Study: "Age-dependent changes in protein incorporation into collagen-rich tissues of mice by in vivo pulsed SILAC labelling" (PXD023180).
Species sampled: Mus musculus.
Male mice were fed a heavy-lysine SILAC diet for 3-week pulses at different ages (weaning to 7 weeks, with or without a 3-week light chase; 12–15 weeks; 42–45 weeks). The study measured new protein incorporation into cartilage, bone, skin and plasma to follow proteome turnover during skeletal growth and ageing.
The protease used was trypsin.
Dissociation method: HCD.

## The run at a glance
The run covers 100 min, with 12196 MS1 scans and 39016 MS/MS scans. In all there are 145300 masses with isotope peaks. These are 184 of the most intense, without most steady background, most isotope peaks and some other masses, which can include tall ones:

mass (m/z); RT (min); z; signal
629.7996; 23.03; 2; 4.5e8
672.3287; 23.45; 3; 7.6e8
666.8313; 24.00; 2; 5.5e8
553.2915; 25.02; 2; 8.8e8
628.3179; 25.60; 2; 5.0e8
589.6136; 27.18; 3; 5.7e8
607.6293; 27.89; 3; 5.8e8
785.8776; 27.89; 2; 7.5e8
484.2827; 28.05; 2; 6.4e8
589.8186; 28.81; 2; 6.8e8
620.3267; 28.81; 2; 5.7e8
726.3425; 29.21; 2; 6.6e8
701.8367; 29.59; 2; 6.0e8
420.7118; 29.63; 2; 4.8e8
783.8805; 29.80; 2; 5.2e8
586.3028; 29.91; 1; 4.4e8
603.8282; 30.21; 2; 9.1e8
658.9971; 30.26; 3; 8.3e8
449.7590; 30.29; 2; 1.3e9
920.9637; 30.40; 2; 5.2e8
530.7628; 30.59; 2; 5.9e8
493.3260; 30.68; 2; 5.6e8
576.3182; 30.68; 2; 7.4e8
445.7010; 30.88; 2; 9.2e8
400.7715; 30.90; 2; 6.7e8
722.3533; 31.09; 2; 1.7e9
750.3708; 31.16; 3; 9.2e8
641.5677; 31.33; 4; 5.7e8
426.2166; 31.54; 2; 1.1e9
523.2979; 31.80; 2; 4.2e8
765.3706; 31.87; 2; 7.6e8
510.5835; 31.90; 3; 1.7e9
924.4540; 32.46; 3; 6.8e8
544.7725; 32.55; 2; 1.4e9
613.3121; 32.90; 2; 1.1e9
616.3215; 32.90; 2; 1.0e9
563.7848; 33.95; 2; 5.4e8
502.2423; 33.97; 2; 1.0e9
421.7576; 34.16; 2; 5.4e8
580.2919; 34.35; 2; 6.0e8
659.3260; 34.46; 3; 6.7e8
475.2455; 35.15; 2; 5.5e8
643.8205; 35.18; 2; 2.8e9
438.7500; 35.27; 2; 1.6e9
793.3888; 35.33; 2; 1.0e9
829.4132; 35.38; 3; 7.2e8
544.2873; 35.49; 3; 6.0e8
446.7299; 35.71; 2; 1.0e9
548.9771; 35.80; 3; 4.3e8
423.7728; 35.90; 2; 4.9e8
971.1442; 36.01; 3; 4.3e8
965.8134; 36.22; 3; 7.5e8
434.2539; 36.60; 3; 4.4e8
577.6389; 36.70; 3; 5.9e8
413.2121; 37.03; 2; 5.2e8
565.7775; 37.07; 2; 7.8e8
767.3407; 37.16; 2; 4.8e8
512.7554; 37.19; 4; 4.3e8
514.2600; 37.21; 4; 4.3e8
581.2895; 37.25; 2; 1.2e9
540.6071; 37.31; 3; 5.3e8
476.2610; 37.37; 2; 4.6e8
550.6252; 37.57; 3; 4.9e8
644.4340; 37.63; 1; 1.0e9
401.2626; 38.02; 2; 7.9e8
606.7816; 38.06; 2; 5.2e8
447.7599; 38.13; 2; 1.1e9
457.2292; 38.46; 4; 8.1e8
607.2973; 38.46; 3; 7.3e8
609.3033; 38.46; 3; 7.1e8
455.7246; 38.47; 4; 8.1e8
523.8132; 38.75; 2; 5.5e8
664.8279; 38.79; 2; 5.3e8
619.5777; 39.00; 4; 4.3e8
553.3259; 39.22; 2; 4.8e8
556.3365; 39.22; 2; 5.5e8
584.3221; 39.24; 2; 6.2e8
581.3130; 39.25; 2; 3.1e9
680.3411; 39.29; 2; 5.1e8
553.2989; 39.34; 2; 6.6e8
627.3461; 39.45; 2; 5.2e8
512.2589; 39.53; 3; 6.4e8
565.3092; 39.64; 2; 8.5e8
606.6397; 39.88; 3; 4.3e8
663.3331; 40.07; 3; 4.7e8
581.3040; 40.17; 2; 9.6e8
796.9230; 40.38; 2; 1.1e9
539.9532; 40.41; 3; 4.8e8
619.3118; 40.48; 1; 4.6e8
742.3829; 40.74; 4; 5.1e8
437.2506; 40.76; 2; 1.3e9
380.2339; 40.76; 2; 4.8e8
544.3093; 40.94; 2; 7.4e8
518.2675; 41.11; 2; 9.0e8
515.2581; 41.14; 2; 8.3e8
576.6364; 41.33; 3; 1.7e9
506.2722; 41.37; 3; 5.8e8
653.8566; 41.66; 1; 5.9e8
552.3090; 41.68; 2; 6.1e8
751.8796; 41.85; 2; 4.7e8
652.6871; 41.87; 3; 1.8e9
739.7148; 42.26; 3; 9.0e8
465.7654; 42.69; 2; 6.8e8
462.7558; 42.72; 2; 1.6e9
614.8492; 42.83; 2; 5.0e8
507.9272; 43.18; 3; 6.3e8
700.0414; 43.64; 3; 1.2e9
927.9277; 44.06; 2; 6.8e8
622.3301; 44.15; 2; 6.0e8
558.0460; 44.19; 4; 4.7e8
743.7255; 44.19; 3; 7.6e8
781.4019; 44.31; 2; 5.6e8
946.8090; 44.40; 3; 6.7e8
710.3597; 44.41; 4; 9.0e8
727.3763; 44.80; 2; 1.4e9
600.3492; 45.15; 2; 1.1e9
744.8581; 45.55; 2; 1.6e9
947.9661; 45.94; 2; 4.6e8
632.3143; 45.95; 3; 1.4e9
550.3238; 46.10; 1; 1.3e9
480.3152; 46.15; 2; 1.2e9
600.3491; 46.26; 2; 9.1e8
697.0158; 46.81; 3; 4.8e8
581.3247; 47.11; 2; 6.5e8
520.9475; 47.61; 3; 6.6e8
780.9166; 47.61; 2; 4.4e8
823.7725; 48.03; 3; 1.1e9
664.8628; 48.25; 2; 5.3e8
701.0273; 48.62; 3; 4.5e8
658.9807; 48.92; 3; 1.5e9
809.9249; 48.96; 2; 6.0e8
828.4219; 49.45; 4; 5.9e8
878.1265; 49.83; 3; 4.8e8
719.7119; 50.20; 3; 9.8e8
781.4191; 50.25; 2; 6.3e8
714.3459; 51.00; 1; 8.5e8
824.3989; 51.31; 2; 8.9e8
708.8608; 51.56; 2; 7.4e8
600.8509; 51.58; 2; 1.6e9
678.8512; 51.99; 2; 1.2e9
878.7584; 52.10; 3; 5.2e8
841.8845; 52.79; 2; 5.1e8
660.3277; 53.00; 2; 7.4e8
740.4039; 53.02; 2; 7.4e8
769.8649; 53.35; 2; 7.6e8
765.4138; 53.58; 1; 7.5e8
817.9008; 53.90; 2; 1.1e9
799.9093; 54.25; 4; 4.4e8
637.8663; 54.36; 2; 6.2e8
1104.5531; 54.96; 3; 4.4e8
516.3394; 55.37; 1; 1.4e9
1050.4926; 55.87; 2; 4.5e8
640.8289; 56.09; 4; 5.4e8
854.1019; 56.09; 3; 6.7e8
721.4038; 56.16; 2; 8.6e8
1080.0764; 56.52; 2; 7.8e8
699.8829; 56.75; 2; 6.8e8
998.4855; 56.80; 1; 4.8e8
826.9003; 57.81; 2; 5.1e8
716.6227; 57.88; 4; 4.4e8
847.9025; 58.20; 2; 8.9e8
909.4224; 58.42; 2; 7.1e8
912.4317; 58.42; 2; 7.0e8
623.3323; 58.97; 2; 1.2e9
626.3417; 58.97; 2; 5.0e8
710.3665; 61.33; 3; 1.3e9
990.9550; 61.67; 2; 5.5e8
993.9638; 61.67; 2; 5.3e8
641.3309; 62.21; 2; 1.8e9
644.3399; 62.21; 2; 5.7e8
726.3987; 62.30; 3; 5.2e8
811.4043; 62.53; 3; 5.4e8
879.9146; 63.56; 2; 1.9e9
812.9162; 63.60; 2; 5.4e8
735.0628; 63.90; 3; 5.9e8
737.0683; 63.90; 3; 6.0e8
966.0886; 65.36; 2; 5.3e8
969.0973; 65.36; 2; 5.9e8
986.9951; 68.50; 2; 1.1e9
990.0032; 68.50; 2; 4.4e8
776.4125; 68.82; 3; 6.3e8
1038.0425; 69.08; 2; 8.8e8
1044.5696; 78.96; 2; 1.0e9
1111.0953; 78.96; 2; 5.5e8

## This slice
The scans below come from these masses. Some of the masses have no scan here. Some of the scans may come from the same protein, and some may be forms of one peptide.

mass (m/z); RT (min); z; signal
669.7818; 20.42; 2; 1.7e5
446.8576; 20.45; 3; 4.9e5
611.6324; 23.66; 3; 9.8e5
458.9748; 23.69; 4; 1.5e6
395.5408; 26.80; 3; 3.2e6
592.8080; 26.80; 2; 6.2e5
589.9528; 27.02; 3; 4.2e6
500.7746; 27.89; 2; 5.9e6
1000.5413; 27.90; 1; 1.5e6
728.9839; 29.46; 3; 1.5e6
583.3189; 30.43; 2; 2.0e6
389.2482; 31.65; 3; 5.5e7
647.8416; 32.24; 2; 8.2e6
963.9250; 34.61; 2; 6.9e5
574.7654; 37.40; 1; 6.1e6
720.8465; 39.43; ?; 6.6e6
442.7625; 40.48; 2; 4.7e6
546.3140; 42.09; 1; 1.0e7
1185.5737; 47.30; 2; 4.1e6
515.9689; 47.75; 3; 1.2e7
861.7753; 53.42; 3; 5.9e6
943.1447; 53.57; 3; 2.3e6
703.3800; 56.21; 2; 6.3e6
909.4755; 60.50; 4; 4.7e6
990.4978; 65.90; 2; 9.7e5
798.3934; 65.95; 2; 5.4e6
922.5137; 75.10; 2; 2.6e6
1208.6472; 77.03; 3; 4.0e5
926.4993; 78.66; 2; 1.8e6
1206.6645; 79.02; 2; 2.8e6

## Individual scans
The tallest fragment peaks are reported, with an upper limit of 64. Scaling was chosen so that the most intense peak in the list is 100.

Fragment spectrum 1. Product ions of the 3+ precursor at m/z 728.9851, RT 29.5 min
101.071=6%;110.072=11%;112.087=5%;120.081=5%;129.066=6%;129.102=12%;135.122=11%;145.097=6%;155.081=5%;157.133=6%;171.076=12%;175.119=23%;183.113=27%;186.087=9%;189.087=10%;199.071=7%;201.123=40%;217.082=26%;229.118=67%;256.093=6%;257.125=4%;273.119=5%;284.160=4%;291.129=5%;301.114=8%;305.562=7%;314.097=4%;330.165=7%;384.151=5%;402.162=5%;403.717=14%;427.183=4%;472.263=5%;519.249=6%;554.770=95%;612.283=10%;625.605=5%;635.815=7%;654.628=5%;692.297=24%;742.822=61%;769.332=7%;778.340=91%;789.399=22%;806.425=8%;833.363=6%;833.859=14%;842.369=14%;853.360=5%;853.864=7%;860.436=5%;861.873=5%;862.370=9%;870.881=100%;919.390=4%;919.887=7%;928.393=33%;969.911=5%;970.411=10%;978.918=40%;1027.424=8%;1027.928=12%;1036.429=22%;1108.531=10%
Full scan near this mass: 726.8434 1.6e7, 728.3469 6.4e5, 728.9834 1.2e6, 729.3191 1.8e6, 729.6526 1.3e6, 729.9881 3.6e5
Best match: LDTDGQATC[Carbamidomethyl]DAC[Carbamidomethyl]APGYTGRR
Probability: 0.99
Source protein: Basement membrane-specific heparan sulfate proteoglycan core protein (Hspg2, Q05793)
Fragment assignments: 101.071 Q immonium, 112.087 R-NH3 immonium, 155.081 int PG, 175.119 y1, 186.087 int GQ, 189.087 int DT-CO, 199.071 int DT-H2O, 201.123 a2, 217.082 int DT, 229.118 b2, 257.125 int GQA, 301.114 int DGQ, 330.165 b3, 402.162 int TDGQ, 403.717 y7²⁺, 427.183 b4-H2O, 472.263 y4-NH3, 519.249 y9²⁺, 554.770 y10²⁺, 612.283 y11²⁺, 692.297 y12²⁺, 742.822 y13²⁺, 769.332 y14-H2O²⁺, 778.340 y14²⁺, 789.399 y7-NH3, 806.425 y7, 833.363 y15-H2O²⁺, 833.859 y15-NH3²⁺, 842.369 y15²⁺, 860.436 y8-NH3, 861.873 y16-H2O²⁺, 862.370 y16-NH3²⁺, 870.881 y16²⁺, 919.390 y17-H2O²⁺, 919.887 y17-NH3²⁺, 928.393 y17²⁺, 969.911 y18-H2O²⁺, 970.411 y18-NH3²⁺, 978.918 y18²⁺, 1027.424 y19-H2O²⁺, 1027.928 y19-H2O²⁺+i, 1036.429 y19²⁺, 1108.531 y10

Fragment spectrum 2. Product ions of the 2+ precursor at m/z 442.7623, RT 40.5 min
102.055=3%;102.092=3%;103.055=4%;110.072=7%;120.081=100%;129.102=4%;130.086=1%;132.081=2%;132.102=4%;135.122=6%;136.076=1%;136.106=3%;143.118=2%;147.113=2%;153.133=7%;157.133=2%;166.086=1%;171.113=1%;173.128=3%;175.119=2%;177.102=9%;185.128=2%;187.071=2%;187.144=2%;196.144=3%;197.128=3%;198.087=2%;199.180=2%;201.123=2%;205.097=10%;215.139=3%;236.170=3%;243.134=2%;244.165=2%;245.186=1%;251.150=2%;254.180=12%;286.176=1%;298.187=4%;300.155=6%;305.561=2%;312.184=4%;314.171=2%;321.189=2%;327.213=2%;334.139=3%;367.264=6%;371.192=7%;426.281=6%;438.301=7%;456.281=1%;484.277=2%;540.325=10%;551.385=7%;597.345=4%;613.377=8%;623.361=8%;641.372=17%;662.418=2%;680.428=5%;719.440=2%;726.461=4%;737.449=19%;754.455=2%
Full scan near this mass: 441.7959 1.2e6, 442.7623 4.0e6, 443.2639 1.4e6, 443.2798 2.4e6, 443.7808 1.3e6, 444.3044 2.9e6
Best match: FGELALTK[Label:13C(6)]
Probability: 0.99
Source protein: Trifunctional enzyme subunit alpha, mitochondrial (Hadha, Q8BMS1)
Fragment assignments: 102.055 E immonium, 120.081 F immonium, 135.122 y1-H2O, 136.106 y1-NH3, 153.133 y1, 157.133 int LA-CO, 177.102 a2, 185.128 int LA, 187.071 int GE, 187.144 int LT-CO, 197.128 int LT-H2O, 205.097 b2, 215.139 int LT, 236.170 y2-H2O, 243.134 int EL, 254.180 y2, 286.176 int ALT, 300.155 int GEL, 314.171 int ELA, 334.139 b3, 367.264 y3, 371.192 int GELA, 438.301 y4, 551.385 y5, 662.418 y6-H2O, 680.428 y6, 719.440 y7-H2O, 737.449 y7

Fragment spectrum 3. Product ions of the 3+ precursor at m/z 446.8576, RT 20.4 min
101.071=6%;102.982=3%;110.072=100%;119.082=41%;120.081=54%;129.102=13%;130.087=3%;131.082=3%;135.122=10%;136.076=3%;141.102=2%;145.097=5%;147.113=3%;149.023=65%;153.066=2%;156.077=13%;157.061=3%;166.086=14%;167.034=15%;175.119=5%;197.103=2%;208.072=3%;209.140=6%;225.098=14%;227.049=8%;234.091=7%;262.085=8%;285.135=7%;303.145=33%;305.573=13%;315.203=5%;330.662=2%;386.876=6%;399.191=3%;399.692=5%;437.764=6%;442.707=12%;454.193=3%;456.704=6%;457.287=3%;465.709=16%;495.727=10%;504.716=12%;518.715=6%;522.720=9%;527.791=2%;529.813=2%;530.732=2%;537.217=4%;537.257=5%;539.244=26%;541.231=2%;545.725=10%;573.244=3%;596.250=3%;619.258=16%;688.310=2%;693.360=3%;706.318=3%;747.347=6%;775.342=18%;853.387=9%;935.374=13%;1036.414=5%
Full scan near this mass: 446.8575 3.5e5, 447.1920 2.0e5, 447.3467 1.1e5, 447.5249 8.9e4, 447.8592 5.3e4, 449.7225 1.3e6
Best match: TC[Carbamidomethyl]SHC[Carbamidomethyl]RPHHF
Probability: 0.99
Source protein: a variant or close relative of Basement membrane-specific heparan sulfate proteoglycan core protein (Hspg2, Q05793)
Fragment assignments: 110.072 H immonium, 120.081 F immonium, 166.086 y1, 197.103 int SH-CO, 225.098 int SH, 234.091 a2, 262.085 b2, 285.135 y2-H2O, 303.145 y2, 495.727 y7²⁺, 518.715 b8²⁺, 530.732 y8-NH3²⁺, 537.257 y4, 539.244 y8²⁺, 541.231 int SHC[Carbamidomethyl]R, 619.258 y9²⁺, 693.360 y5, 853.387 y6, 1036.414 b8

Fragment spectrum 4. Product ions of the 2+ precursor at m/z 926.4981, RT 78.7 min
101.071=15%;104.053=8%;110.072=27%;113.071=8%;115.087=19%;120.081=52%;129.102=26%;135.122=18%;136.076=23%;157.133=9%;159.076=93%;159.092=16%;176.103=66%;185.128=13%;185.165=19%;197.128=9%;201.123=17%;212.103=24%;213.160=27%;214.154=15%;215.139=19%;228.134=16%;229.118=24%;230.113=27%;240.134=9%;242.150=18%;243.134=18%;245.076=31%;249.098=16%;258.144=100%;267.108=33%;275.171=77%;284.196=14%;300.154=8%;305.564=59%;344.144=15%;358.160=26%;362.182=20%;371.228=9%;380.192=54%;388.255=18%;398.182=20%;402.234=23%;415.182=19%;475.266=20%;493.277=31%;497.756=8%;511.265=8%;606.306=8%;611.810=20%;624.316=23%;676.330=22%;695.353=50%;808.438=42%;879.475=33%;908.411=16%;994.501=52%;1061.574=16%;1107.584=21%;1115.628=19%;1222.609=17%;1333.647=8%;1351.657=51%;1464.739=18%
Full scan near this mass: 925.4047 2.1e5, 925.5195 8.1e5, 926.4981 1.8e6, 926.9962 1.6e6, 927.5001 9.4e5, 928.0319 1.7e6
Best match: EHLLMALADLDELLVR[Deamidated]
Probability: 0.90
Source protein: Basement membrane-specific heparan sulfate proteoglycan core protein (Hspg2, Q05793)
Fragment assignments: 104.053 M immonium, 110.072 H immonium, 157.133 int AL-CO, 159.076 y1-NH3, 176.103 y1, 185.128 int AL, 185.165 int LV-CO, 201.123 int DL-CO, 213.160 int LV, 215.139 int EL-CO, 229.118 int DL, 243.134 int EL, 245.076 int DE, 249.098 b2-H2O, 258.144 y2-NH3, 267.108 b2, 275.171 y2, 300.154 int LAD, 344.144 int DLD, 358.160 int LDE, 362.182 b3-H2O, 371.228 y3-NH3, 380.192 b3, 388.255 y3, 415.182 int ADLD, 475.266 b4-H2O, 493.277 b4, 497.756 b9²⁺, 606.306 b5-H2O, 611.810 b11²⁺, 624.316 b5, 676.330 b12²⁺, 695.353 b6, 808.438 b7, 879.475 b8, 994.501 b9, 1107.584 b10, 1222.609 b11, 1333.647 b12-H2O, 1351.657 b12, 1464.739 b13

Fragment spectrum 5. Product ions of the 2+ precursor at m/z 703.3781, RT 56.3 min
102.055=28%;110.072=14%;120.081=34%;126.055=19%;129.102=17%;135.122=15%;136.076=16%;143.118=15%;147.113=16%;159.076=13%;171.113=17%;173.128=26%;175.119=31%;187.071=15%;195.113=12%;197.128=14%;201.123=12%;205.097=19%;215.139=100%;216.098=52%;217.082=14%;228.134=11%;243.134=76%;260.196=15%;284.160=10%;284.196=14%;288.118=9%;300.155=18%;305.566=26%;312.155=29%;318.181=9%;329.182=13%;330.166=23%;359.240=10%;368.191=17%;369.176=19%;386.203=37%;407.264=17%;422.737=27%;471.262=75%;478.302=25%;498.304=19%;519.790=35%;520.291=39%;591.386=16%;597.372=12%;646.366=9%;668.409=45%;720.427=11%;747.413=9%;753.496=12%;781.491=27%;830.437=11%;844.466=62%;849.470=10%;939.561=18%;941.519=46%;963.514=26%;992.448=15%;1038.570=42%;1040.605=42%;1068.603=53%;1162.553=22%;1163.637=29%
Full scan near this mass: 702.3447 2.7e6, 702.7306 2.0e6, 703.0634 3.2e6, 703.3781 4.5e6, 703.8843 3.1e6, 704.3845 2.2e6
Best match: IESLNEEIAFLK
Probability: 0.90
Source protein: Desmin (Des, P31001)
Fragment assignments: 102.055 E immonium, 120.081 F immonium, 129.102 y1-H2O, 147.113 y1, 215.139 a2, 243.134 b2, 260.196 y2, 312.155 b3-H2O, 330.166 b3, 407.264 y3, 478.302 y4, 591.386 y5, 720.427 y6, 849.470 y7, 963.514 y8, 1163.637 y10
Looks chimeric with: LRLDVAITGEPPPTATWLR (3+, m/z 702.73): 175.119 y1, 498.304 b4, 597.372 b5, 646.366 y5, 668.409 b6, 747.413 y6, 781.491 b7, 844.466 y7, 939.561 b9, 941.519 y8, 1038.570 y9, 1068.603 b10

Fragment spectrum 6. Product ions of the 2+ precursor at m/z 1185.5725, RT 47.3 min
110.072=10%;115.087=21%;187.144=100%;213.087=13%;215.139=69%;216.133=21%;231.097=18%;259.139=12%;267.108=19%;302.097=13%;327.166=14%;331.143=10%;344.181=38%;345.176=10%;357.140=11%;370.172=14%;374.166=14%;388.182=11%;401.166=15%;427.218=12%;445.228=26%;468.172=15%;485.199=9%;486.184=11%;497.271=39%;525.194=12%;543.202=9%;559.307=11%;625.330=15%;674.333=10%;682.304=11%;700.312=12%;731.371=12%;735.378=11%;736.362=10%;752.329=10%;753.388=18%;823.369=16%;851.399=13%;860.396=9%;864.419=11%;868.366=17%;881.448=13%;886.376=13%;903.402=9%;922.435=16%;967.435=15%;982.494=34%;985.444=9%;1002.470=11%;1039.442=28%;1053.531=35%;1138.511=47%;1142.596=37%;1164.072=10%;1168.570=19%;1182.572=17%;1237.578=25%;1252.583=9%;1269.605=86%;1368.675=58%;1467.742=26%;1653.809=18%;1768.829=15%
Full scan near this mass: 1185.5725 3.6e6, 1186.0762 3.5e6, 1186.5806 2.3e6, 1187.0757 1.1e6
Best match: TIETR[Deamidated]DGEVVSEATQQQHEVL
Probability: 0.90
Source protein: Desmin (Des, P31001)
Fragment assignments: 110.072 H immonium, 187.144 a2, 213.087 int ET-H2O, 215.139 b2, 231.097 int ET, 259.139 int TR[Deamidated], 267.108 int HE, 302.097 int DGE, 344.181 b3, 370.172 int ETR[Deamidated]-H2O, 374.166 int TR[Deamidated]D, 388.182 int ETR[Deamidated], 401.166 int DGEV, 427.218 b4-H2O, 445.228 b4, 497.271 y4, 625.330 y5, 700.312 b6-NH3, 735.378 y6-H2O, 736.362 y6-NH3, 753.388 y6, 864.419 y7-NH3, 881.448 y7, 886.376 b8-NH3, 903.402 b8, 982.494 y8, 985.444 b9-NH3, 1002.470 b9, 1053.531 y9, 1182.572 y10, 1252.583 y11-NH3, 1269.605 y11, 1368.675 y12, 1467.742 y13, 1653.809 y15, 1768.829 y16

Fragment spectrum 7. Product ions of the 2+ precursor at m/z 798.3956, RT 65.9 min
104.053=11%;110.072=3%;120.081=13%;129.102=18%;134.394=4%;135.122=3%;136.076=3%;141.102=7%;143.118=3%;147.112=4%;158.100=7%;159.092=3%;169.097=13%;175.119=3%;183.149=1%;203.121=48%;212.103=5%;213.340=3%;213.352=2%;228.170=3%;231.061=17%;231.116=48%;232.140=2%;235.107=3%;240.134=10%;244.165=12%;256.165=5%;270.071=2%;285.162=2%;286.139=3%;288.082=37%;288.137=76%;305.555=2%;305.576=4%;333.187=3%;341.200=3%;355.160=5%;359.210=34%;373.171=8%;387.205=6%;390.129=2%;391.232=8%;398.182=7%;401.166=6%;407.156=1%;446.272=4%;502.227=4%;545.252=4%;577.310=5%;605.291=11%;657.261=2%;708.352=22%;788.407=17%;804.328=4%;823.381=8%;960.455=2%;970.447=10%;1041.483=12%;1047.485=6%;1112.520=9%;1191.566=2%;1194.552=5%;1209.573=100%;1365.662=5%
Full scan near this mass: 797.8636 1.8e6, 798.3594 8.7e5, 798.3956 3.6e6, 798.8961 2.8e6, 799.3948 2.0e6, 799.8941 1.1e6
Best match: MVGVPAAFDMMLTGR
Probability: 0.90
Source protein: Trifunctional enzyme subunit alpha, mitochondrial (Hadha, Q8BMS1)
Fragment assignments: 104.053 M immonium, 120.081 F immonium, 141.102 int PA-CO, 169.097 int PA, 175.119 y1, 203.121 a2, 231.116 b2, 232.140 y2, 240.134 int PAA, 256.165 int VGV, 288.137 b3, 333.187 y3, 359.210 a4, 387.205 b4, 446.272 y4, 502.227 int PAAFD, 577.310 y5, 605.291 y11²⁺, 708.352 y6, 823.381 y7, 970.447 y8, 1041.483 y9, 1112.520 y10, 1191.566 y11-H2O, 1209.573 y11, 1365.662 y13

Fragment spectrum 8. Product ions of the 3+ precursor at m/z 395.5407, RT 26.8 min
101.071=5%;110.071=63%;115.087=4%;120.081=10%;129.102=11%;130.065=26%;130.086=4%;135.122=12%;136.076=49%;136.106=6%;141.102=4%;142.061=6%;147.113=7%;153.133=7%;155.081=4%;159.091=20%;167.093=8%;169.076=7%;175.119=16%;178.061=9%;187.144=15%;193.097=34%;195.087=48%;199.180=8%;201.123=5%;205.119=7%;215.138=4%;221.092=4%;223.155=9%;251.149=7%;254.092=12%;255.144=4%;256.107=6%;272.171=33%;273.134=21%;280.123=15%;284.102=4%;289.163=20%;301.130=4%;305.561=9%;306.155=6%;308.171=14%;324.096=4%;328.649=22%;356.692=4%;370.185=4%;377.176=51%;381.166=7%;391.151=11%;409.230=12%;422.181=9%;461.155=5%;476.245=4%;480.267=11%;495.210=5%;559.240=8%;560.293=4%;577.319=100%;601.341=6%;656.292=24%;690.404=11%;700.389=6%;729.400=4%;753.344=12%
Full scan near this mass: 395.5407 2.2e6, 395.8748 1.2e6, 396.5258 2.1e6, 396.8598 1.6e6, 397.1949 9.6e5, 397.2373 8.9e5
Best match: NWGHIPAHPR
Probability: 0.99
Source protein: Basement membrane-specific heparan sulfate proteoglycan core protein (Hspg2, Q05793)
Fragment assignments: 110.071 H immonium, 159.091 W immonium, 175.119 y1, 205.119 y3²⁺, 255.144 y2-NH3, 272.171 y2, 273.134 a2, 284.102 b2-NH3, 289.163 y5²⁺, 301.130 b2, 306.155 int PAH, 308.171 int GHI, 381.166 int WGH, 409.230 y3, 480.267 y4, 495.210 b4, 560.293 y5-NH3, 577.319 y5, 690.404 y6

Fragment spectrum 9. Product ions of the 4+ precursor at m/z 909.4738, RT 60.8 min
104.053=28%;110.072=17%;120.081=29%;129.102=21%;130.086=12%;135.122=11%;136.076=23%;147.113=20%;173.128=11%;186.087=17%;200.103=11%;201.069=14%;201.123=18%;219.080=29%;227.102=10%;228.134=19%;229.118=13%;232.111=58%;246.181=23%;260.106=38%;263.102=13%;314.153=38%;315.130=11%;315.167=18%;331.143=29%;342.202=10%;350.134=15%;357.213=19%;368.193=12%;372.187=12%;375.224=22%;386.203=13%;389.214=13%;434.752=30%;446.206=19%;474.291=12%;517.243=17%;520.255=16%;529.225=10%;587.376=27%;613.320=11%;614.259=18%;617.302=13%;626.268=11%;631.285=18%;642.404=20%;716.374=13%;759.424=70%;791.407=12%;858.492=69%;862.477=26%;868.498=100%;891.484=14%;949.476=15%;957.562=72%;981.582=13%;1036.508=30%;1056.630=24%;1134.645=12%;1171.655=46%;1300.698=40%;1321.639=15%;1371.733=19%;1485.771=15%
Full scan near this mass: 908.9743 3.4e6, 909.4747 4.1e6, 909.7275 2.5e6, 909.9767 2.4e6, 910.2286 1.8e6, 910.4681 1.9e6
Best match: C[Carbamidomethyl]VASNVYGMAQSVVNLSVHGPPTVSVLPEGPVHVK[Label:13C(6)]
Probability: 0.60
Alternatives: anything else (0.40)
Source protein: Basement membrane-specific heparan sulfate proteoglycan core protein (Hspg2, Q05793), if the peptide is right
Fragment assignments: 104.053 M immonium, 110.072 H immonium, 135.122 y1-H2O, 136.076 Y immonium, 232.111 a2, 260.106 b2, 315.167 int QSV, 331.143 b3, 372.187 int VASN, 386.203 int AQSV, 434.752 y8²⁺, 614.259 b6-NH3, 617.302 int PEGPVH, 631.285 b6, 642.404 y6, 868.498 y8, 981.582 y9, 1134.645 y22²⁺

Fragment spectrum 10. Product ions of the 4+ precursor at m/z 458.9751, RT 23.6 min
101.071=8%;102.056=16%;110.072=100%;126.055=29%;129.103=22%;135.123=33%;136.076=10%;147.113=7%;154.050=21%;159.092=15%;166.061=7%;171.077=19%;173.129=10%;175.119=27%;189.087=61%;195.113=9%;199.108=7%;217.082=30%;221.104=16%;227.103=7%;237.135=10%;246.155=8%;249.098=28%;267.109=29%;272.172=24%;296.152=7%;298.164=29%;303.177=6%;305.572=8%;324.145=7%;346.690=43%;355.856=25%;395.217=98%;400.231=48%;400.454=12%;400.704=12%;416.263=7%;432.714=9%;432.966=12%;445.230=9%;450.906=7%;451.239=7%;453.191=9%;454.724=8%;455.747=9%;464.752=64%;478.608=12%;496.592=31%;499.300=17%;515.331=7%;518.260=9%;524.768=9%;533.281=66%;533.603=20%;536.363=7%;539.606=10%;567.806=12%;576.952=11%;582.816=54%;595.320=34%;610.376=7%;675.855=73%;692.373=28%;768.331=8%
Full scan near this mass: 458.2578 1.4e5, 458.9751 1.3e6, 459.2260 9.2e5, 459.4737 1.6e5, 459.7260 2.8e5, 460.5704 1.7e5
Best match: SEEHWVHESGRPVQR
Probability: 0.99
Source protein: Basement membrane-specific heparan sulfate proteoglycan core protein (Hspg2, Q05793)
Fragment assignments: 101.071 Q immonium, 102.056 E immonium, 110.072 H immonium, 159.092 W immonium, 175.119 y1, 189.087 a2, 217.082 b2, 237.135 int VH, 249.098 int EH-H2O, 267.109 int EH, 296.152 int HW-CO, 303.177 y2, 324.145 int HW, 355.856 y9³⁺, 400.231 y7²⁺, 450.906 y11³⁺, 451.239 y11³⁺+i, 453.191 int EHW, 454.724 precursor-NH3⁴⁺, 455.747 y8-H2O²⁺, 464.752 y8²⁺, 496.592 y12³⁺, 499.300 y4, 524.768 y9-NH3²⁺, 533.281 y9²⁺, 539.606 y13³⁺, 582.816 y10²⁺, 675.855 y11²⁺, 768.331 b6

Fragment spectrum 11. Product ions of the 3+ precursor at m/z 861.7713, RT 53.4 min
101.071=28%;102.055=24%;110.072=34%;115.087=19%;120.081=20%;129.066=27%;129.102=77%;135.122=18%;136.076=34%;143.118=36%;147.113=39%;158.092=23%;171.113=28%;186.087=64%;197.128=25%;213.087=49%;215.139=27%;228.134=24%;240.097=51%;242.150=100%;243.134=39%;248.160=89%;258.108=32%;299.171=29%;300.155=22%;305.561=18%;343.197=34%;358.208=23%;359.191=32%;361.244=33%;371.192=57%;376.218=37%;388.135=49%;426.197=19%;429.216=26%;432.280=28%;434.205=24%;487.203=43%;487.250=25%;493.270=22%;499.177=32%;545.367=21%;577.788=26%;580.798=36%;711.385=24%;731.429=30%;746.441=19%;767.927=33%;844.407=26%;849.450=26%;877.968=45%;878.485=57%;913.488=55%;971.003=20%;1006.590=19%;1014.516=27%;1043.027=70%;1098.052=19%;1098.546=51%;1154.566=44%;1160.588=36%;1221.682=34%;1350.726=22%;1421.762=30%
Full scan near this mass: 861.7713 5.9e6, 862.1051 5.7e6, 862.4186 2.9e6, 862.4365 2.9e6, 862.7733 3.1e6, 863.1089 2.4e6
Best match: AGLEQGSDAGYLAESQKFGELALTK
Probability: 0.99
Source protein: Trifunctional enzyme subunit alpha, mitochondrial (Hadha, Q8BMS1)
Fragment assignments: 101.071 a2, 102.055 E immonium, 120.081 F immonium, 129.066 b2, 129.102 y1-H2O, 136.076 Y immonium, 143.118 int GL-CO, 147.113 y1, 158.092 int QG-CO, 171.113 int GL, 186.087 int QG, 197.128 int LT-H2O, 215.139 int LT, 240.097 int EQ-H2O, 242.150 b3, 243.134 int LE, 248.160 y2, 258.108 int EQ, 300.155 int GLE, 343.197 a4, 361.244 y3, 371.192 b4, 432.280 y4, 545.367 y5, 711.385 y13²⁺, 731.429 y7, 767.927 y14²⁺, 849.450 y15²⁺, 877.968 y16²⁺, 913.488 y17²⁺, 971.003 y18²⁺, 1006.590 y9, 1014.516 y19²⁺, 1043.027 y20²⁺, 1098.052 y21-H2O²⁺, 1098.546 y21-NH3²⁺, 1221.682 y11, 1350.726 y12, 1421.762 y13

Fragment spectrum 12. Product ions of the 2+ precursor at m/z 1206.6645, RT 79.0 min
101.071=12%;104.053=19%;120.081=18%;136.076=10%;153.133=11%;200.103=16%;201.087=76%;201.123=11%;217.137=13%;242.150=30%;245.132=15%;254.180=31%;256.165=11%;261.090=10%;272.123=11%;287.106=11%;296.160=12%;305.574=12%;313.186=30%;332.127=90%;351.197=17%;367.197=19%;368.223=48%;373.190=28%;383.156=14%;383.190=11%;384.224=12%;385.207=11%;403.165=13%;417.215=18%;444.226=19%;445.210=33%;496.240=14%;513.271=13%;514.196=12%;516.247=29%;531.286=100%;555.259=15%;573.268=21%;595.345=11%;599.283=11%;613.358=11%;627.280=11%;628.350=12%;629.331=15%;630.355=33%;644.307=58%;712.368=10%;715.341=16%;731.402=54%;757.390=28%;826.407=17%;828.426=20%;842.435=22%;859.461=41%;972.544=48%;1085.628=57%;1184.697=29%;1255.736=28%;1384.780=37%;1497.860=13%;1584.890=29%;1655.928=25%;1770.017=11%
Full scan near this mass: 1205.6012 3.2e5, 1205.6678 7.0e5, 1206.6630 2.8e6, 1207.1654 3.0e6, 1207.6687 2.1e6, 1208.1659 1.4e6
Best match: AEMLQALASLEAVLLQTVYNTK[Label:13C(6)]
Probability: 0.99
Source protein: Basement membrane-specific heparan sulfate proteoglycan core protein (Hspg2, Q05793)
Fragment assignments: 101.071 Q immonium, 104.053 M immonium, 136.076 Y immonium, 153.133 y1, 200.103 int QA, 201.087 b2, 201.123 int SL, 217.137 int ML-CO, 242.150 int LQ, 245.132 int ML, 254.180 y2, 256.165 int ALA, 261.090 int EM, 313.186 int LQA, 332.127 b3, 351.197 y3-NH3, 368.223 y3, 373.190 int MLQ, 384.224 int QALA, 417.215 a4, 444.226 int MLQA, 445.210 b4, 513.271 y4-H2O, 531.286 y4, 555.259 b5-H2O, 573.268 b5, 627.280 b6-NH3, 630.355 y5, 644.307 b6, 731.402 y6, 757.390 b7, 828.426 b8, 842.435 y7-NH3, 859.461 y7, 972.544 y8, 1085.628 y9, 1184.697 y10, 1255.736 y11, 1384.780 y12, 1497.860 y13, 1584.890 y14, 1655.928 y15

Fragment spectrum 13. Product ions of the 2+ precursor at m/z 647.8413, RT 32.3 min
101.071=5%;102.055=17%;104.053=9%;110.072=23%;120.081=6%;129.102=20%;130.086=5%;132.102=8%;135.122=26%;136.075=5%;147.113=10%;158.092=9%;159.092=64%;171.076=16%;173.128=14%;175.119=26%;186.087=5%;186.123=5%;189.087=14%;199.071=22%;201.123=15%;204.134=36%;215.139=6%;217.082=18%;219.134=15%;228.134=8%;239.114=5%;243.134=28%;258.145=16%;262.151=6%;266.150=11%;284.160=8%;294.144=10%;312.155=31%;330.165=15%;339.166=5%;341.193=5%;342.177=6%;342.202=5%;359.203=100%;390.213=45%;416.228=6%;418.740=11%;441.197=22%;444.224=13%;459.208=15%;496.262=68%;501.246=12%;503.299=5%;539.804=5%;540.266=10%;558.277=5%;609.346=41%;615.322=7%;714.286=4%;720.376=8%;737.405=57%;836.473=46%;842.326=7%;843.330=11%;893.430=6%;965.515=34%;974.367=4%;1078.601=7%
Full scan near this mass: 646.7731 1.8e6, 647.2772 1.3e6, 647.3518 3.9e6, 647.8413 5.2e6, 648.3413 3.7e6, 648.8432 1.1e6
Best match: ESLEVQIHPSR
Probability: 0.99
Source protein: Basement membrane-specific heparan sulfate proteoglycan core protein (Hspg2, Q05793)
Fragment assignments: 101.071 Q immonium, 102.055 a1, 110.072 H immonium, 158.092 y1-NH3, 173.128 int SL-CO, 175.119 y1, 189.087 a2, 199.071 b2-H2O, 201.123 int SL, 215.139 int LE-CO, 217.082 b2, 228.134 int VQ, 243.134 int LE, 262.151 y2, 312.155 b3-H2O, 330.165 b3, 341.193 y3-H2O, 342.177 y3-NH3, 342.202 int LEV, 359.203 y3, 418.740 y7²⁺, 441.197 b4-H2O, 459.208 b4, 496.262 y4, 539.804 y9²⁺, 540.266 b5-H2O, 558.277 b5, 609.346 y5, 720.376 y6-NH3, 737.405 y6, 836.473 y7, 965.515 y8, 1078.601 y9

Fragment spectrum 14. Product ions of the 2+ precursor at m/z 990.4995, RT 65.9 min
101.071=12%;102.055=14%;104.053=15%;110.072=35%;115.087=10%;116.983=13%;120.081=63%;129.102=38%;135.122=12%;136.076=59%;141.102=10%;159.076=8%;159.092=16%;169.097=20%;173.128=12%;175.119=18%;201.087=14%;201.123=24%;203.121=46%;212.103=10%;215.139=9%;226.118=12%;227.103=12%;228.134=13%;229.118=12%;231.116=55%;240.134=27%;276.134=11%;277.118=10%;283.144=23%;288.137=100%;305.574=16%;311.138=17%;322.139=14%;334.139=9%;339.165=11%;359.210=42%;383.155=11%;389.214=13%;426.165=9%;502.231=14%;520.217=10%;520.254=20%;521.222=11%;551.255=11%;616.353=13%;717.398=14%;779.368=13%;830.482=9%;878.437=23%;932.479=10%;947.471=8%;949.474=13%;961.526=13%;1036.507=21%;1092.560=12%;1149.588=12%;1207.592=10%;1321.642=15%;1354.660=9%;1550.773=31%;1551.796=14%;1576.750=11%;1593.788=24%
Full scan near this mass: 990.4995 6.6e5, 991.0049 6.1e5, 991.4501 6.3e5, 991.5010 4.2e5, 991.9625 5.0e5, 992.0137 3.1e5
Against scan 7, this peptide measures about 384.21 Da heavier. Shared peaks include that scan's b2, b3 and y1. Moved by the same mass: that scan's y2 to 616.353 (y5 here), y3 to 717.398 (y6 here), y4 to 830.482 (y7 here), y5 to 961.526 (y8 here), y6 to 1092.560 (y9 here).
Best match: MVGVPAAFDMMLTGR[Deamidated]NIR
Probability: 0.90
Source protein: Trifunctional enzyme subunit alpha, mitochondrial (Hadha, Q8BMS1)
Fragment assignments: 104.053 M immonium, 120.081 F immonium, 175.119 y1, 203.121 a2, 231.116 b2, 240.134 int PAA, 288.137 b3, 334.139 int AFD, 502.231 int PAAFD, 616.353 y5, 717.398 y6, 830.482 y7, 961.526 y8, 1092.560 y9, 1207.592 y10, 1354.660 y11, 1576.750 y14-NH3, 1593.788 y14

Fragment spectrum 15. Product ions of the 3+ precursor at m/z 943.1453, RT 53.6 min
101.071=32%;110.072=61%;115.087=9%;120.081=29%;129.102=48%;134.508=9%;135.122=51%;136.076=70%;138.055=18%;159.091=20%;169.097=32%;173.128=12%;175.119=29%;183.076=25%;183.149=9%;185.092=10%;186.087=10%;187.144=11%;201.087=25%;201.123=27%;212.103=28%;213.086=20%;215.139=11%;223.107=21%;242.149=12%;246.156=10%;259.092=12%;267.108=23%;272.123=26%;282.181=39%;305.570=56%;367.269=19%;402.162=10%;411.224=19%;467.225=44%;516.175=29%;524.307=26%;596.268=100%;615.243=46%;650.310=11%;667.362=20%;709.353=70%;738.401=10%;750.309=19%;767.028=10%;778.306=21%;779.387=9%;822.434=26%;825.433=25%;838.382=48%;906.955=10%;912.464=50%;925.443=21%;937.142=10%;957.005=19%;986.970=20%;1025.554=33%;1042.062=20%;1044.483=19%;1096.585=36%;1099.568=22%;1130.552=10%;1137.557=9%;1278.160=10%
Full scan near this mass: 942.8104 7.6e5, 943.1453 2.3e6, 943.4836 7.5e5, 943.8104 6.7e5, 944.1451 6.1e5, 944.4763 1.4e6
Best match: LPAIEPSDQGQYLC[Carbamidomethyl]RALSSAGQHVAR selected as M+3
Probability: 0.85
Alternatives: anything else (0.15)
Source protein: Basement membrane-specific heparan sulfate proteoglycan core protein (Hspg2, Q05793)
Fragment assignments: 101.071 Q immonium, 110.072 H immonium, 136.076 Y immonium, 175.119 y1, 183.149 a2, 246.156 y2, 282.181 b3, 411.224 int PAIE, 524.307 b5, 667.362 y6, 738.401 y7, 825.433 y8, 912.464 y9, 1025.554 y10, 1096.585 y11

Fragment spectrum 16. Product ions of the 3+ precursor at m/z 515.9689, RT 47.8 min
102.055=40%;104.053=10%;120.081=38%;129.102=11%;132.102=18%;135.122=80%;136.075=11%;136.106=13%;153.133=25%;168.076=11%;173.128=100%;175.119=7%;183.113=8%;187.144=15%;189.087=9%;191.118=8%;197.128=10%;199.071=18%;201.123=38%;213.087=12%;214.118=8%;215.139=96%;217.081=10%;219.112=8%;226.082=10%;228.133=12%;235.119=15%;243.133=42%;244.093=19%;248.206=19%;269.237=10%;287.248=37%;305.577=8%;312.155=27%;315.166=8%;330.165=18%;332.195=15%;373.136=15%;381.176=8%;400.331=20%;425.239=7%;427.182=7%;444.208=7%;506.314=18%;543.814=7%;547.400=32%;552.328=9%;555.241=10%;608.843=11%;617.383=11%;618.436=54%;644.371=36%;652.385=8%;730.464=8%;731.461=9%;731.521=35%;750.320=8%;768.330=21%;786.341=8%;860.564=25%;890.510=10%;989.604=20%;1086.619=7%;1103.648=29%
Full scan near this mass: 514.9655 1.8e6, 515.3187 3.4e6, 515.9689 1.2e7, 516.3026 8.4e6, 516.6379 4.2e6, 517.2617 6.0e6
Relative to scan 5, this peptide measures about 140.14 Da heavier. Recurring here: scan 5's b2 and b3. Moved by the same mass: that scan's y1 to 287.248 (y2 here), y2 to 400.331 (y3 here), y3 to 547.400 (y4 here), y4 to 618.436 (y5 here), y5 to 731.521 (y6 here).
Best match: IESLNEEIAFLK[Label:13C(6)]K[Label:13C(6)]
Probability: 0.99
Source protein: Desmin (Des, P31001)
Fragment assignments: 102.055 E immonium, 120.081 F immonium, 135.122 y1-H2O, 136.106 y1-NH3, 153.133 y1, 173.128 int SL-CO, 183.113 int SL-H2O, 189.087 int ES-CO, 191.118 int AF-CO, 199.071 int ES-H2O, 201.123 int SL, 215.139 a2, 217.081 int ES, 219.112 int AF, 226.082 int NE-H2O, 228.133 int LN, 243.133 b2, 244.093 int NE, 248.206 int LK[Label:13C(6)], 269.237 y2-H2O, 287.248 y2, 312.155 b3-H2O, 315.166 int SLN, 330.165 b3, 332.195 int IAF, 373.136 int NEE, 400.331 y3, 425.239 b4-H2O, 444.208 int ESLN, 543.814 y9-NH3²⁺, 547.400 y4, 552.328 y9²⁺, 618.436 y5, 652.385 y11²⁺, 731.521 y6, 860.564 y7, 989.604 y8, 1086.619 y9-NH3, 1103.648 y9

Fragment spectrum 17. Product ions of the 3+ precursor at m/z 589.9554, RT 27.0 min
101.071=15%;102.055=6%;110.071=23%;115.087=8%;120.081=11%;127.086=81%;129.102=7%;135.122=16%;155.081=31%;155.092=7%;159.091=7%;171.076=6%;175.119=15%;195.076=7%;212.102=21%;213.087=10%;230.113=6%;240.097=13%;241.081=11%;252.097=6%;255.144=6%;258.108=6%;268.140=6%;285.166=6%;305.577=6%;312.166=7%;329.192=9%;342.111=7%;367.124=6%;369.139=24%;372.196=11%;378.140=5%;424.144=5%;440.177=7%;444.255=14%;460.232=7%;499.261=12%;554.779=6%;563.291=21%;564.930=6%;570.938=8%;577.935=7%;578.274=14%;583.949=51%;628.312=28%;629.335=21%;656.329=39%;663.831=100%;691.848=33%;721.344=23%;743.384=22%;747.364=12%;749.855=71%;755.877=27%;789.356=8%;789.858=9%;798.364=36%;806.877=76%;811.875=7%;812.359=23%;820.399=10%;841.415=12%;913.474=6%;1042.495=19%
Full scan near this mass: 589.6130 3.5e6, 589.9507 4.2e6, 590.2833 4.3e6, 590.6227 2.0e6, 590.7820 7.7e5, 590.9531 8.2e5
Best match: QEQAWQRPDGQPATR
Probability: 0.99
Source protein: Basement membrane-specific heparan sulfate proteoglycan core protein (Hspg2, Q05793)
Fragment assignments: 101.071 a1, 102.055 E immonium, 159.091 W immonium, 175.119 y1, 230.113 a2, 240.097 b2-H2O, 241.081 b2-NH3, 258.108 b2, 329.192 y3-H2O, 369.139 b3-NH3, 440.177 b4-NH3, 444.255 y4, 499.261 y9²⁺, 554.779 y10-NH3²⁺, 563.291 y10²⁺, 583.949 precursor-H2O³⁺, 629.335 y6, 656.329 y11²⁺, 691.848 y12²⁺, 747.364 y13-NH3²⁺, 755.877 y13²⁺, 820.399 y14²⁺, 841.415 y8

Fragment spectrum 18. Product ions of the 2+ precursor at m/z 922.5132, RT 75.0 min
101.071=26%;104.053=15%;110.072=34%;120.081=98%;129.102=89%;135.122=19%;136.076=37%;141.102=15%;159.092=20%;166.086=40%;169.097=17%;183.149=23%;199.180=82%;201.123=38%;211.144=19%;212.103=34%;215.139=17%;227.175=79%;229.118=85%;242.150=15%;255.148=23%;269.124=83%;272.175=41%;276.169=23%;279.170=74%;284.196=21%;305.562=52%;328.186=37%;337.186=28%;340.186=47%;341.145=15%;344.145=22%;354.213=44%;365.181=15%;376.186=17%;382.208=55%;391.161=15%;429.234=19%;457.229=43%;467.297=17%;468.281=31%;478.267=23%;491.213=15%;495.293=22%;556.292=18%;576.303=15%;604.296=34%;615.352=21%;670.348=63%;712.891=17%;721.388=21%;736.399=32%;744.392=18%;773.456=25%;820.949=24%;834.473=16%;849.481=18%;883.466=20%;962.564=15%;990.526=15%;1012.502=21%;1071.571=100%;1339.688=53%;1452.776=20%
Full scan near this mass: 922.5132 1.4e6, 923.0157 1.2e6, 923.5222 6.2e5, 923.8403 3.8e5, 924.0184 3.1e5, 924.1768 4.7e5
Best match: LDVEFKPLEPNGILLF
Probability: 0.99
Source protein: Basement membrane-specific heparan sulfate proteoglycan core protein (Hspg2, Q05793)
Fragment assignments: 120.081 F immonium, 166.086 y1, 201.123 a2, 229.118 b2, 269.124 int PNG, 279.170 y2, 284.196 int GIL, 328.186 b3, 340.186 int PLE, 341.145 int EPN, 344.145 int DVE, 376.186 int VEF, 382.208 int PNGI, 429.234 a4, 457.229 b4, 468.281 int KPLE, 491.213 int DVEF, 495.293 int PNGIL, 576.303 b10-NH3²⁺, 604.296 b5, 670.348 b12²⁺, 773.456 y7, 1071.571 b9, 1339.688 b12, 1452.776 b13

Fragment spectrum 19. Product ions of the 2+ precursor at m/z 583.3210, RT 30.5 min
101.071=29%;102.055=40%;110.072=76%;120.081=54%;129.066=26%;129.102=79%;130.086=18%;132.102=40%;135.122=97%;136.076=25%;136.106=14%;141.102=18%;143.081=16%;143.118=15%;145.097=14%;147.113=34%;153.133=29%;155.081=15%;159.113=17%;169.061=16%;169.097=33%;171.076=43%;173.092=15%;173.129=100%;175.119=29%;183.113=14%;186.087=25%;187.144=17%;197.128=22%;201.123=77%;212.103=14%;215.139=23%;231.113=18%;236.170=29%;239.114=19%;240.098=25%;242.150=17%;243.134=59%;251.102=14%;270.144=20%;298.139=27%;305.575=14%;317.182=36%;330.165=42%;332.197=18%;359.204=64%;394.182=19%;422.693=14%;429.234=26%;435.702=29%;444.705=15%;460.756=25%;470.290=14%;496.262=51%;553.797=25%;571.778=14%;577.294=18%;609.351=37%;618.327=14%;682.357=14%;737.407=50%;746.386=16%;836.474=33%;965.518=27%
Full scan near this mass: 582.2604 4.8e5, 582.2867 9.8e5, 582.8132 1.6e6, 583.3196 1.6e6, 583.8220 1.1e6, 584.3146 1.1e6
Relative to scan 13, the neutral mass is about 129.04 Da lighter. The peaks in common include scan 13's y1, y3, y4, y5, y6, y7 and y8. Moved by the same mass: that scan's b3 to 201.123 (b2 here), b4 to 330.165 (b3 here), b5 to 429.234 (b4 here).
Best match: SLEVQIHPSR
Probability: 0.99
Source protein: Basement membrane-specific heparan sulfate proteoglycan core protein (Hspg2, Q05793)
Fragment assignments: 101.071 Q immonium, 102.055 E immonium, 110.072 H immonium, 173.129 a2, 175.119 y1, 183.113 b2-H2O, 201.123 b2, 330.165 b3, 359.204 y3, 429.234 b4, 496.262 y4, 609.351 y5, 737.407 y6, 836.474 y7, 965.518 y8

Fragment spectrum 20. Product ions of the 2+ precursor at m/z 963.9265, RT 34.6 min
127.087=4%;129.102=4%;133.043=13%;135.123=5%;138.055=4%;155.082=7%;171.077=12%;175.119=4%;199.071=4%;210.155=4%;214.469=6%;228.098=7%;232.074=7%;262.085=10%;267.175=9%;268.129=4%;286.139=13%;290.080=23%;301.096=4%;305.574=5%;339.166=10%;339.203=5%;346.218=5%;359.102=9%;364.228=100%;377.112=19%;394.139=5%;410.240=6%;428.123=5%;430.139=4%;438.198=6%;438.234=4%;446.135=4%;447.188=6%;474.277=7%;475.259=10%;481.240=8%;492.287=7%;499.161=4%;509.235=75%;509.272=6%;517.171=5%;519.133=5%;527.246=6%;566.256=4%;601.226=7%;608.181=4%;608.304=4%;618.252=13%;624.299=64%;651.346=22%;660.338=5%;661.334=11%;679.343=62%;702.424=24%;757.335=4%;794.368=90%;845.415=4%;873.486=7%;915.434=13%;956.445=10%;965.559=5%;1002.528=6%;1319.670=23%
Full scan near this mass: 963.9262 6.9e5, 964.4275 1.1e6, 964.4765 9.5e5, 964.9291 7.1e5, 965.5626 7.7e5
Best match: C[Carbamidomethyl]ESC[Carbamidomethyl]APGYEGNPIQPGGK[Label:13C(6)]
Probability: 0.99
Source protein: Basement membrane-specific heparan sulfate proteoglycan core protein (Hspg2, Q05793)
Fragment assignments: 133.043 a1, 135.123 y1-H2O, 210.155 y2, 262.085 a2, 267.175 y3, 290.080 b2, 339.203 int PIQ, 346.218 y4-H2O, 359.102 b3-H2O, 364.228 y4, 377.112 b3, 447.188 int PGYE, 475.259 y5-NH3, 492.287 y5, 519.133 b4-H2O, 608.181 b5, 618.252 int PGYEGN, 660.338 y13²⁺, 702.424 y7, 873.486 y9, 1002.528 y10, 1319.670 y13

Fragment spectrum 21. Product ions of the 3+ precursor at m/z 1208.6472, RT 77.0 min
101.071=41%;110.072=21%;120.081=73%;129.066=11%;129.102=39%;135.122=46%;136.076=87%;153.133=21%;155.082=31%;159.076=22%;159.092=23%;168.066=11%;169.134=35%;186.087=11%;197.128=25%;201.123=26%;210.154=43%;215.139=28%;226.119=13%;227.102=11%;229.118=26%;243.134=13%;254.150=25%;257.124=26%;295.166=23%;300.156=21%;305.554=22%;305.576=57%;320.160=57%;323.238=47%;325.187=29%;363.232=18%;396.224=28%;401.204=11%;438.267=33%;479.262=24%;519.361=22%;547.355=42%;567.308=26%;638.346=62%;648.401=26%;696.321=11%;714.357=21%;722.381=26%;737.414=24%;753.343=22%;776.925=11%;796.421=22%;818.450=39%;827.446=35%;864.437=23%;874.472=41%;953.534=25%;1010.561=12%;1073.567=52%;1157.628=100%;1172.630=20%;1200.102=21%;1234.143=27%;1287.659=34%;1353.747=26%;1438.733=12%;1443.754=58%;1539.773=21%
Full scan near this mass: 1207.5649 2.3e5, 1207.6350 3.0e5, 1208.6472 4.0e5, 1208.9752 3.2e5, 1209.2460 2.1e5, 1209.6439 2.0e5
Best match: K[Label:13C(6)]LDALTTGFGFPVGAATLADEVGVDVAQHVAEDLGK[Label:13C(6)]
Probability: 0.90
Source protein: Trifunctional enzyme subunit alpha, mitochondrial (Hadha, Q8BMS1)
Fragment assignments: 101.071 Q immonium, 110.072 H immonium, 120.081 F immonium, 129.066 int GA, 135.122 y1-H2O, 153.133 y1, 159.076 int TG, 169.134 int PV-CO, 197.128 int PV, 201.123 int LD-CO, 210.154 y2, 215.139 int LT, 229.118 int LD, 254.150 int PVG, 300.156 int LDA, 323.238 y3, 325.187 int PVGA, 363.232 b3, 396.224 int PVGAA, 401.204 int DALT, 438.267 y4, 519.361 a5, 547.355 b5, 567.308 y5, 638.346 y6, 648.401 b6, 722.381 y14²⁺, 737.414 y7, 776.925 b16²⁺, 818.450 b17-H2O²⁺, 827.446 b17²⁺, 874.472 y8, 953.534 b9, 1010.561 b10, 1073.567 y10, 1157.628 b11, 1172.630 y11, 1234.143 y25²⁺, 1287.659 y12, 1353.747 b13, 1443.754 y14

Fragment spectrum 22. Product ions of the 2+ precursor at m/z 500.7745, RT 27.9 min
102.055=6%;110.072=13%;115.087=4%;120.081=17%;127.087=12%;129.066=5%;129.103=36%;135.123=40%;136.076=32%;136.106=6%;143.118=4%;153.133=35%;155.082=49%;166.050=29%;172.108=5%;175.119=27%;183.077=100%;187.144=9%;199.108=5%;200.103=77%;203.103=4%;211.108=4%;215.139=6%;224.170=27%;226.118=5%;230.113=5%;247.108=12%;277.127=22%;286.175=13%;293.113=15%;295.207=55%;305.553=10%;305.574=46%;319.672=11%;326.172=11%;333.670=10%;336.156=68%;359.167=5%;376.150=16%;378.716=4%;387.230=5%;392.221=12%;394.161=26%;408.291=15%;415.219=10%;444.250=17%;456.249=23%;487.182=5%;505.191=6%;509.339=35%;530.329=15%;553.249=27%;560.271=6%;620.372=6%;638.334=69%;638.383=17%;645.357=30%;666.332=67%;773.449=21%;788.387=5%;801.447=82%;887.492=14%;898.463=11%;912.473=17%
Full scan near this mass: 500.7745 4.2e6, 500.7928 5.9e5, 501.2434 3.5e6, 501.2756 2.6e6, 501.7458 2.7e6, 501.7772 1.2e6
Best match: AQYETIAAK[Label:13C(6)]
Probability: 0.99
Source protein: Desmin (Des, P31001)
Fragment assignments: 102.055 E immonium, 135.123 y1-H2O, 136.076 Y immonium, 136.106 y1-NH3, 153.133 y1, 172.108 a2, 183.077 b2-NH3, 200.103 b2, 224.170 y2, 286.175 int TIA, 295.207 y3, 376.150 int YET-H2O, 392.221 y7-H2O²⁺, 394.161 int YET, 408.291 y4, 415.219 int ETIA, 456.249 y8-H2O²⁺, 509.339 y5, 620.372 y6-H2O, 638.383 y6, 801.447 y7, 912.473 y8-NH3

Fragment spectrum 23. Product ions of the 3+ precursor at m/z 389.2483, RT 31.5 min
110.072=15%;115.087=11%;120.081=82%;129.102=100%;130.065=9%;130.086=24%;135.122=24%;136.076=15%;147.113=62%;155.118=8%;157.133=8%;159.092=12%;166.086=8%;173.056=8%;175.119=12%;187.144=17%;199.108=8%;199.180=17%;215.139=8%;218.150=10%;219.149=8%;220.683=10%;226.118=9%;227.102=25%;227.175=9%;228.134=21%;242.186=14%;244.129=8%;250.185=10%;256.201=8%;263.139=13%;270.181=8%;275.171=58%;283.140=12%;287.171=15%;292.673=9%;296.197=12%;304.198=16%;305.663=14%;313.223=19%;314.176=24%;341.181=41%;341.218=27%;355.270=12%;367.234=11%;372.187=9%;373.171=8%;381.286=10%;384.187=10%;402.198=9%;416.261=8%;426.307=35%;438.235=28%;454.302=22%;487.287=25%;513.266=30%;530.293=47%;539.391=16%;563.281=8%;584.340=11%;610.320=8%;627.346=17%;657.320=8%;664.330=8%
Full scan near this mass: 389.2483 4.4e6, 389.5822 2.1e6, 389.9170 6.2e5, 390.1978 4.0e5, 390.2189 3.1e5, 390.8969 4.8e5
Best match: KIAILPGPAGTK
Probability: 0.95
Source protein: MHC class I antigen (H2-T13, O19440)
Fragment assignments: 129.102 y1-H2O, 130.086 y1-NH3, 147.113 y1, 226.118 int GPA, 228.134 y5-H2O²⁺, 242.186 b2, 283.140 int GPAG, 287.171 y3-H2O, 296.197 b3-NH3, 305.663 y7-NH3²⁺, 313.223 b3, 314.176 y7²⁺, 426.307 b4, 513.266 y6-NH3, 530.293 y6, 539.391 b5, 610.320 y7-NH3, 627.346 y7

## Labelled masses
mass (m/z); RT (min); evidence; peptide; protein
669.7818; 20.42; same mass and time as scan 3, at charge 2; TC[Carbamidomethyl]SHC[Carbamidomethyl]RPHHF; a variant or close relative of Hspg2
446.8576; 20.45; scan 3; TC[Carbamidomethyl]SHC[Carbamidomethyl]RPHHF; a variant or close relative of Hspg2
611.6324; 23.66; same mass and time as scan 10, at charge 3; SEEHWVHESGRPVQR; Hspg2
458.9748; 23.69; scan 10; SEEHWVHESGRPVQR; Hspg2
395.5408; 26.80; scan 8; NWGHIPAHPR; Hspg2
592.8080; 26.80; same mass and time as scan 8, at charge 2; NWGHIPAHPR; Hspg2
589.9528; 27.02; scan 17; QEQAWQRPDGQPATR; Hspg2
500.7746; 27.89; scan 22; AQYETIAAK[Label:13C(6)]; Des
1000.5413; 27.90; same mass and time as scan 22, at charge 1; AQYETIAAK[Label:13C(6)]; Des
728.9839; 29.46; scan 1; LDTDGQATC[Carbamidomethyl]DAC[Carbamidomethyl]APGYTGRR; Hspg2
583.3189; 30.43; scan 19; SLEVQIHPSR; Hspg2
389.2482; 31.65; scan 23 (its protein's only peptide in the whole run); KIAILPGPAGTK; H2-T13 (rests on one peptide)
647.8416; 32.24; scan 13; ESLEVQIHPSR; Hspg2
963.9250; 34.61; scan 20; C[Carbamidomethyl]ESC[Carbamidomethyl]APGYEGNPIQPGGK[Label:13C(6)]; Hspg2
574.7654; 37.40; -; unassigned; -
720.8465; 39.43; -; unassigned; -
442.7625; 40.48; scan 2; FGELALTK[Label:13C(6)]; Hadha
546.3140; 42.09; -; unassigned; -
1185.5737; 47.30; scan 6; TIETR[Deamidated]DGEVVSEATQQQHEVL; Des
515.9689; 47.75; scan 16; IESLNEEIAFLK[Label:13C(6)]K[Label:13C(6)]; Des
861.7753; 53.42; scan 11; AGLEQGSDAGYLAESQKFGELALTK; Hadha
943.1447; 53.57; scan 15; LPAIEPSDQGQYLC[Carbamidomethyl]RALSSAGQHVAR selected as M+3; Hspg2
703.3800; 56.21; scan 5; IESLNEEIAFLK; Des
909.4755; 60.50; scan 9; C[Carbamidomethyl]VASNVYGMAQSVVNLSVHGPPTVSVLPEGPVHVK[Label:13C(6)] (uncertain); Hspg2, if the peptide is right
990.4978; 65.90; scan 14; MVGVPAAFDMMLTGR[Deamidated]NIR; Hadha
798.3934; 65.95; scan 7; MVGVPAAFDMMLTGR; Hadha
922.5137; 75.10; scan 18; LDVEFKPLEPNGILLF; Hspg2
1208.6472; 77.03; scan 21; K[Label:13C(6)]LDALTTGFGFPVGAATLADEVGVDVAQHVAEDLGK[Label:13C(6)]; Hadha
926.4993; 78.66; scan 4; EHLLMALADLDELLVR[Deamidated]; Hspg2
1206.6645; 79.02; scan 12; AEMLQALASLEAVLLQTVYNTK[Label:13C(6)]; Hspg2

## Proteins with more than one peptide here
- Scans 1, 3, 4, 8, 10, 12, 13, 15, 17, 18, 19 and 20: 12 peptides of Basement membrane-specific heparan sulfate proteoglycan core protein (Hspg2, Q05793) or of its close relatives. Scan 9 may belong here too.
- Scans 2, 7, 11, 14 and 21: 5 peptides of Trifunctional enzyme subunit alpha, mitochondrial (Hadha, Q8BMS1). These scans cover residues 191-208, 310-334 and 570-605 of its 763 residues.
- Scans 5, 6, 16 and 22: 4 peptides of Desmin (Des, P31001). These scans cover residues 228-240, 278-286 and 449-469 of its 469 residues.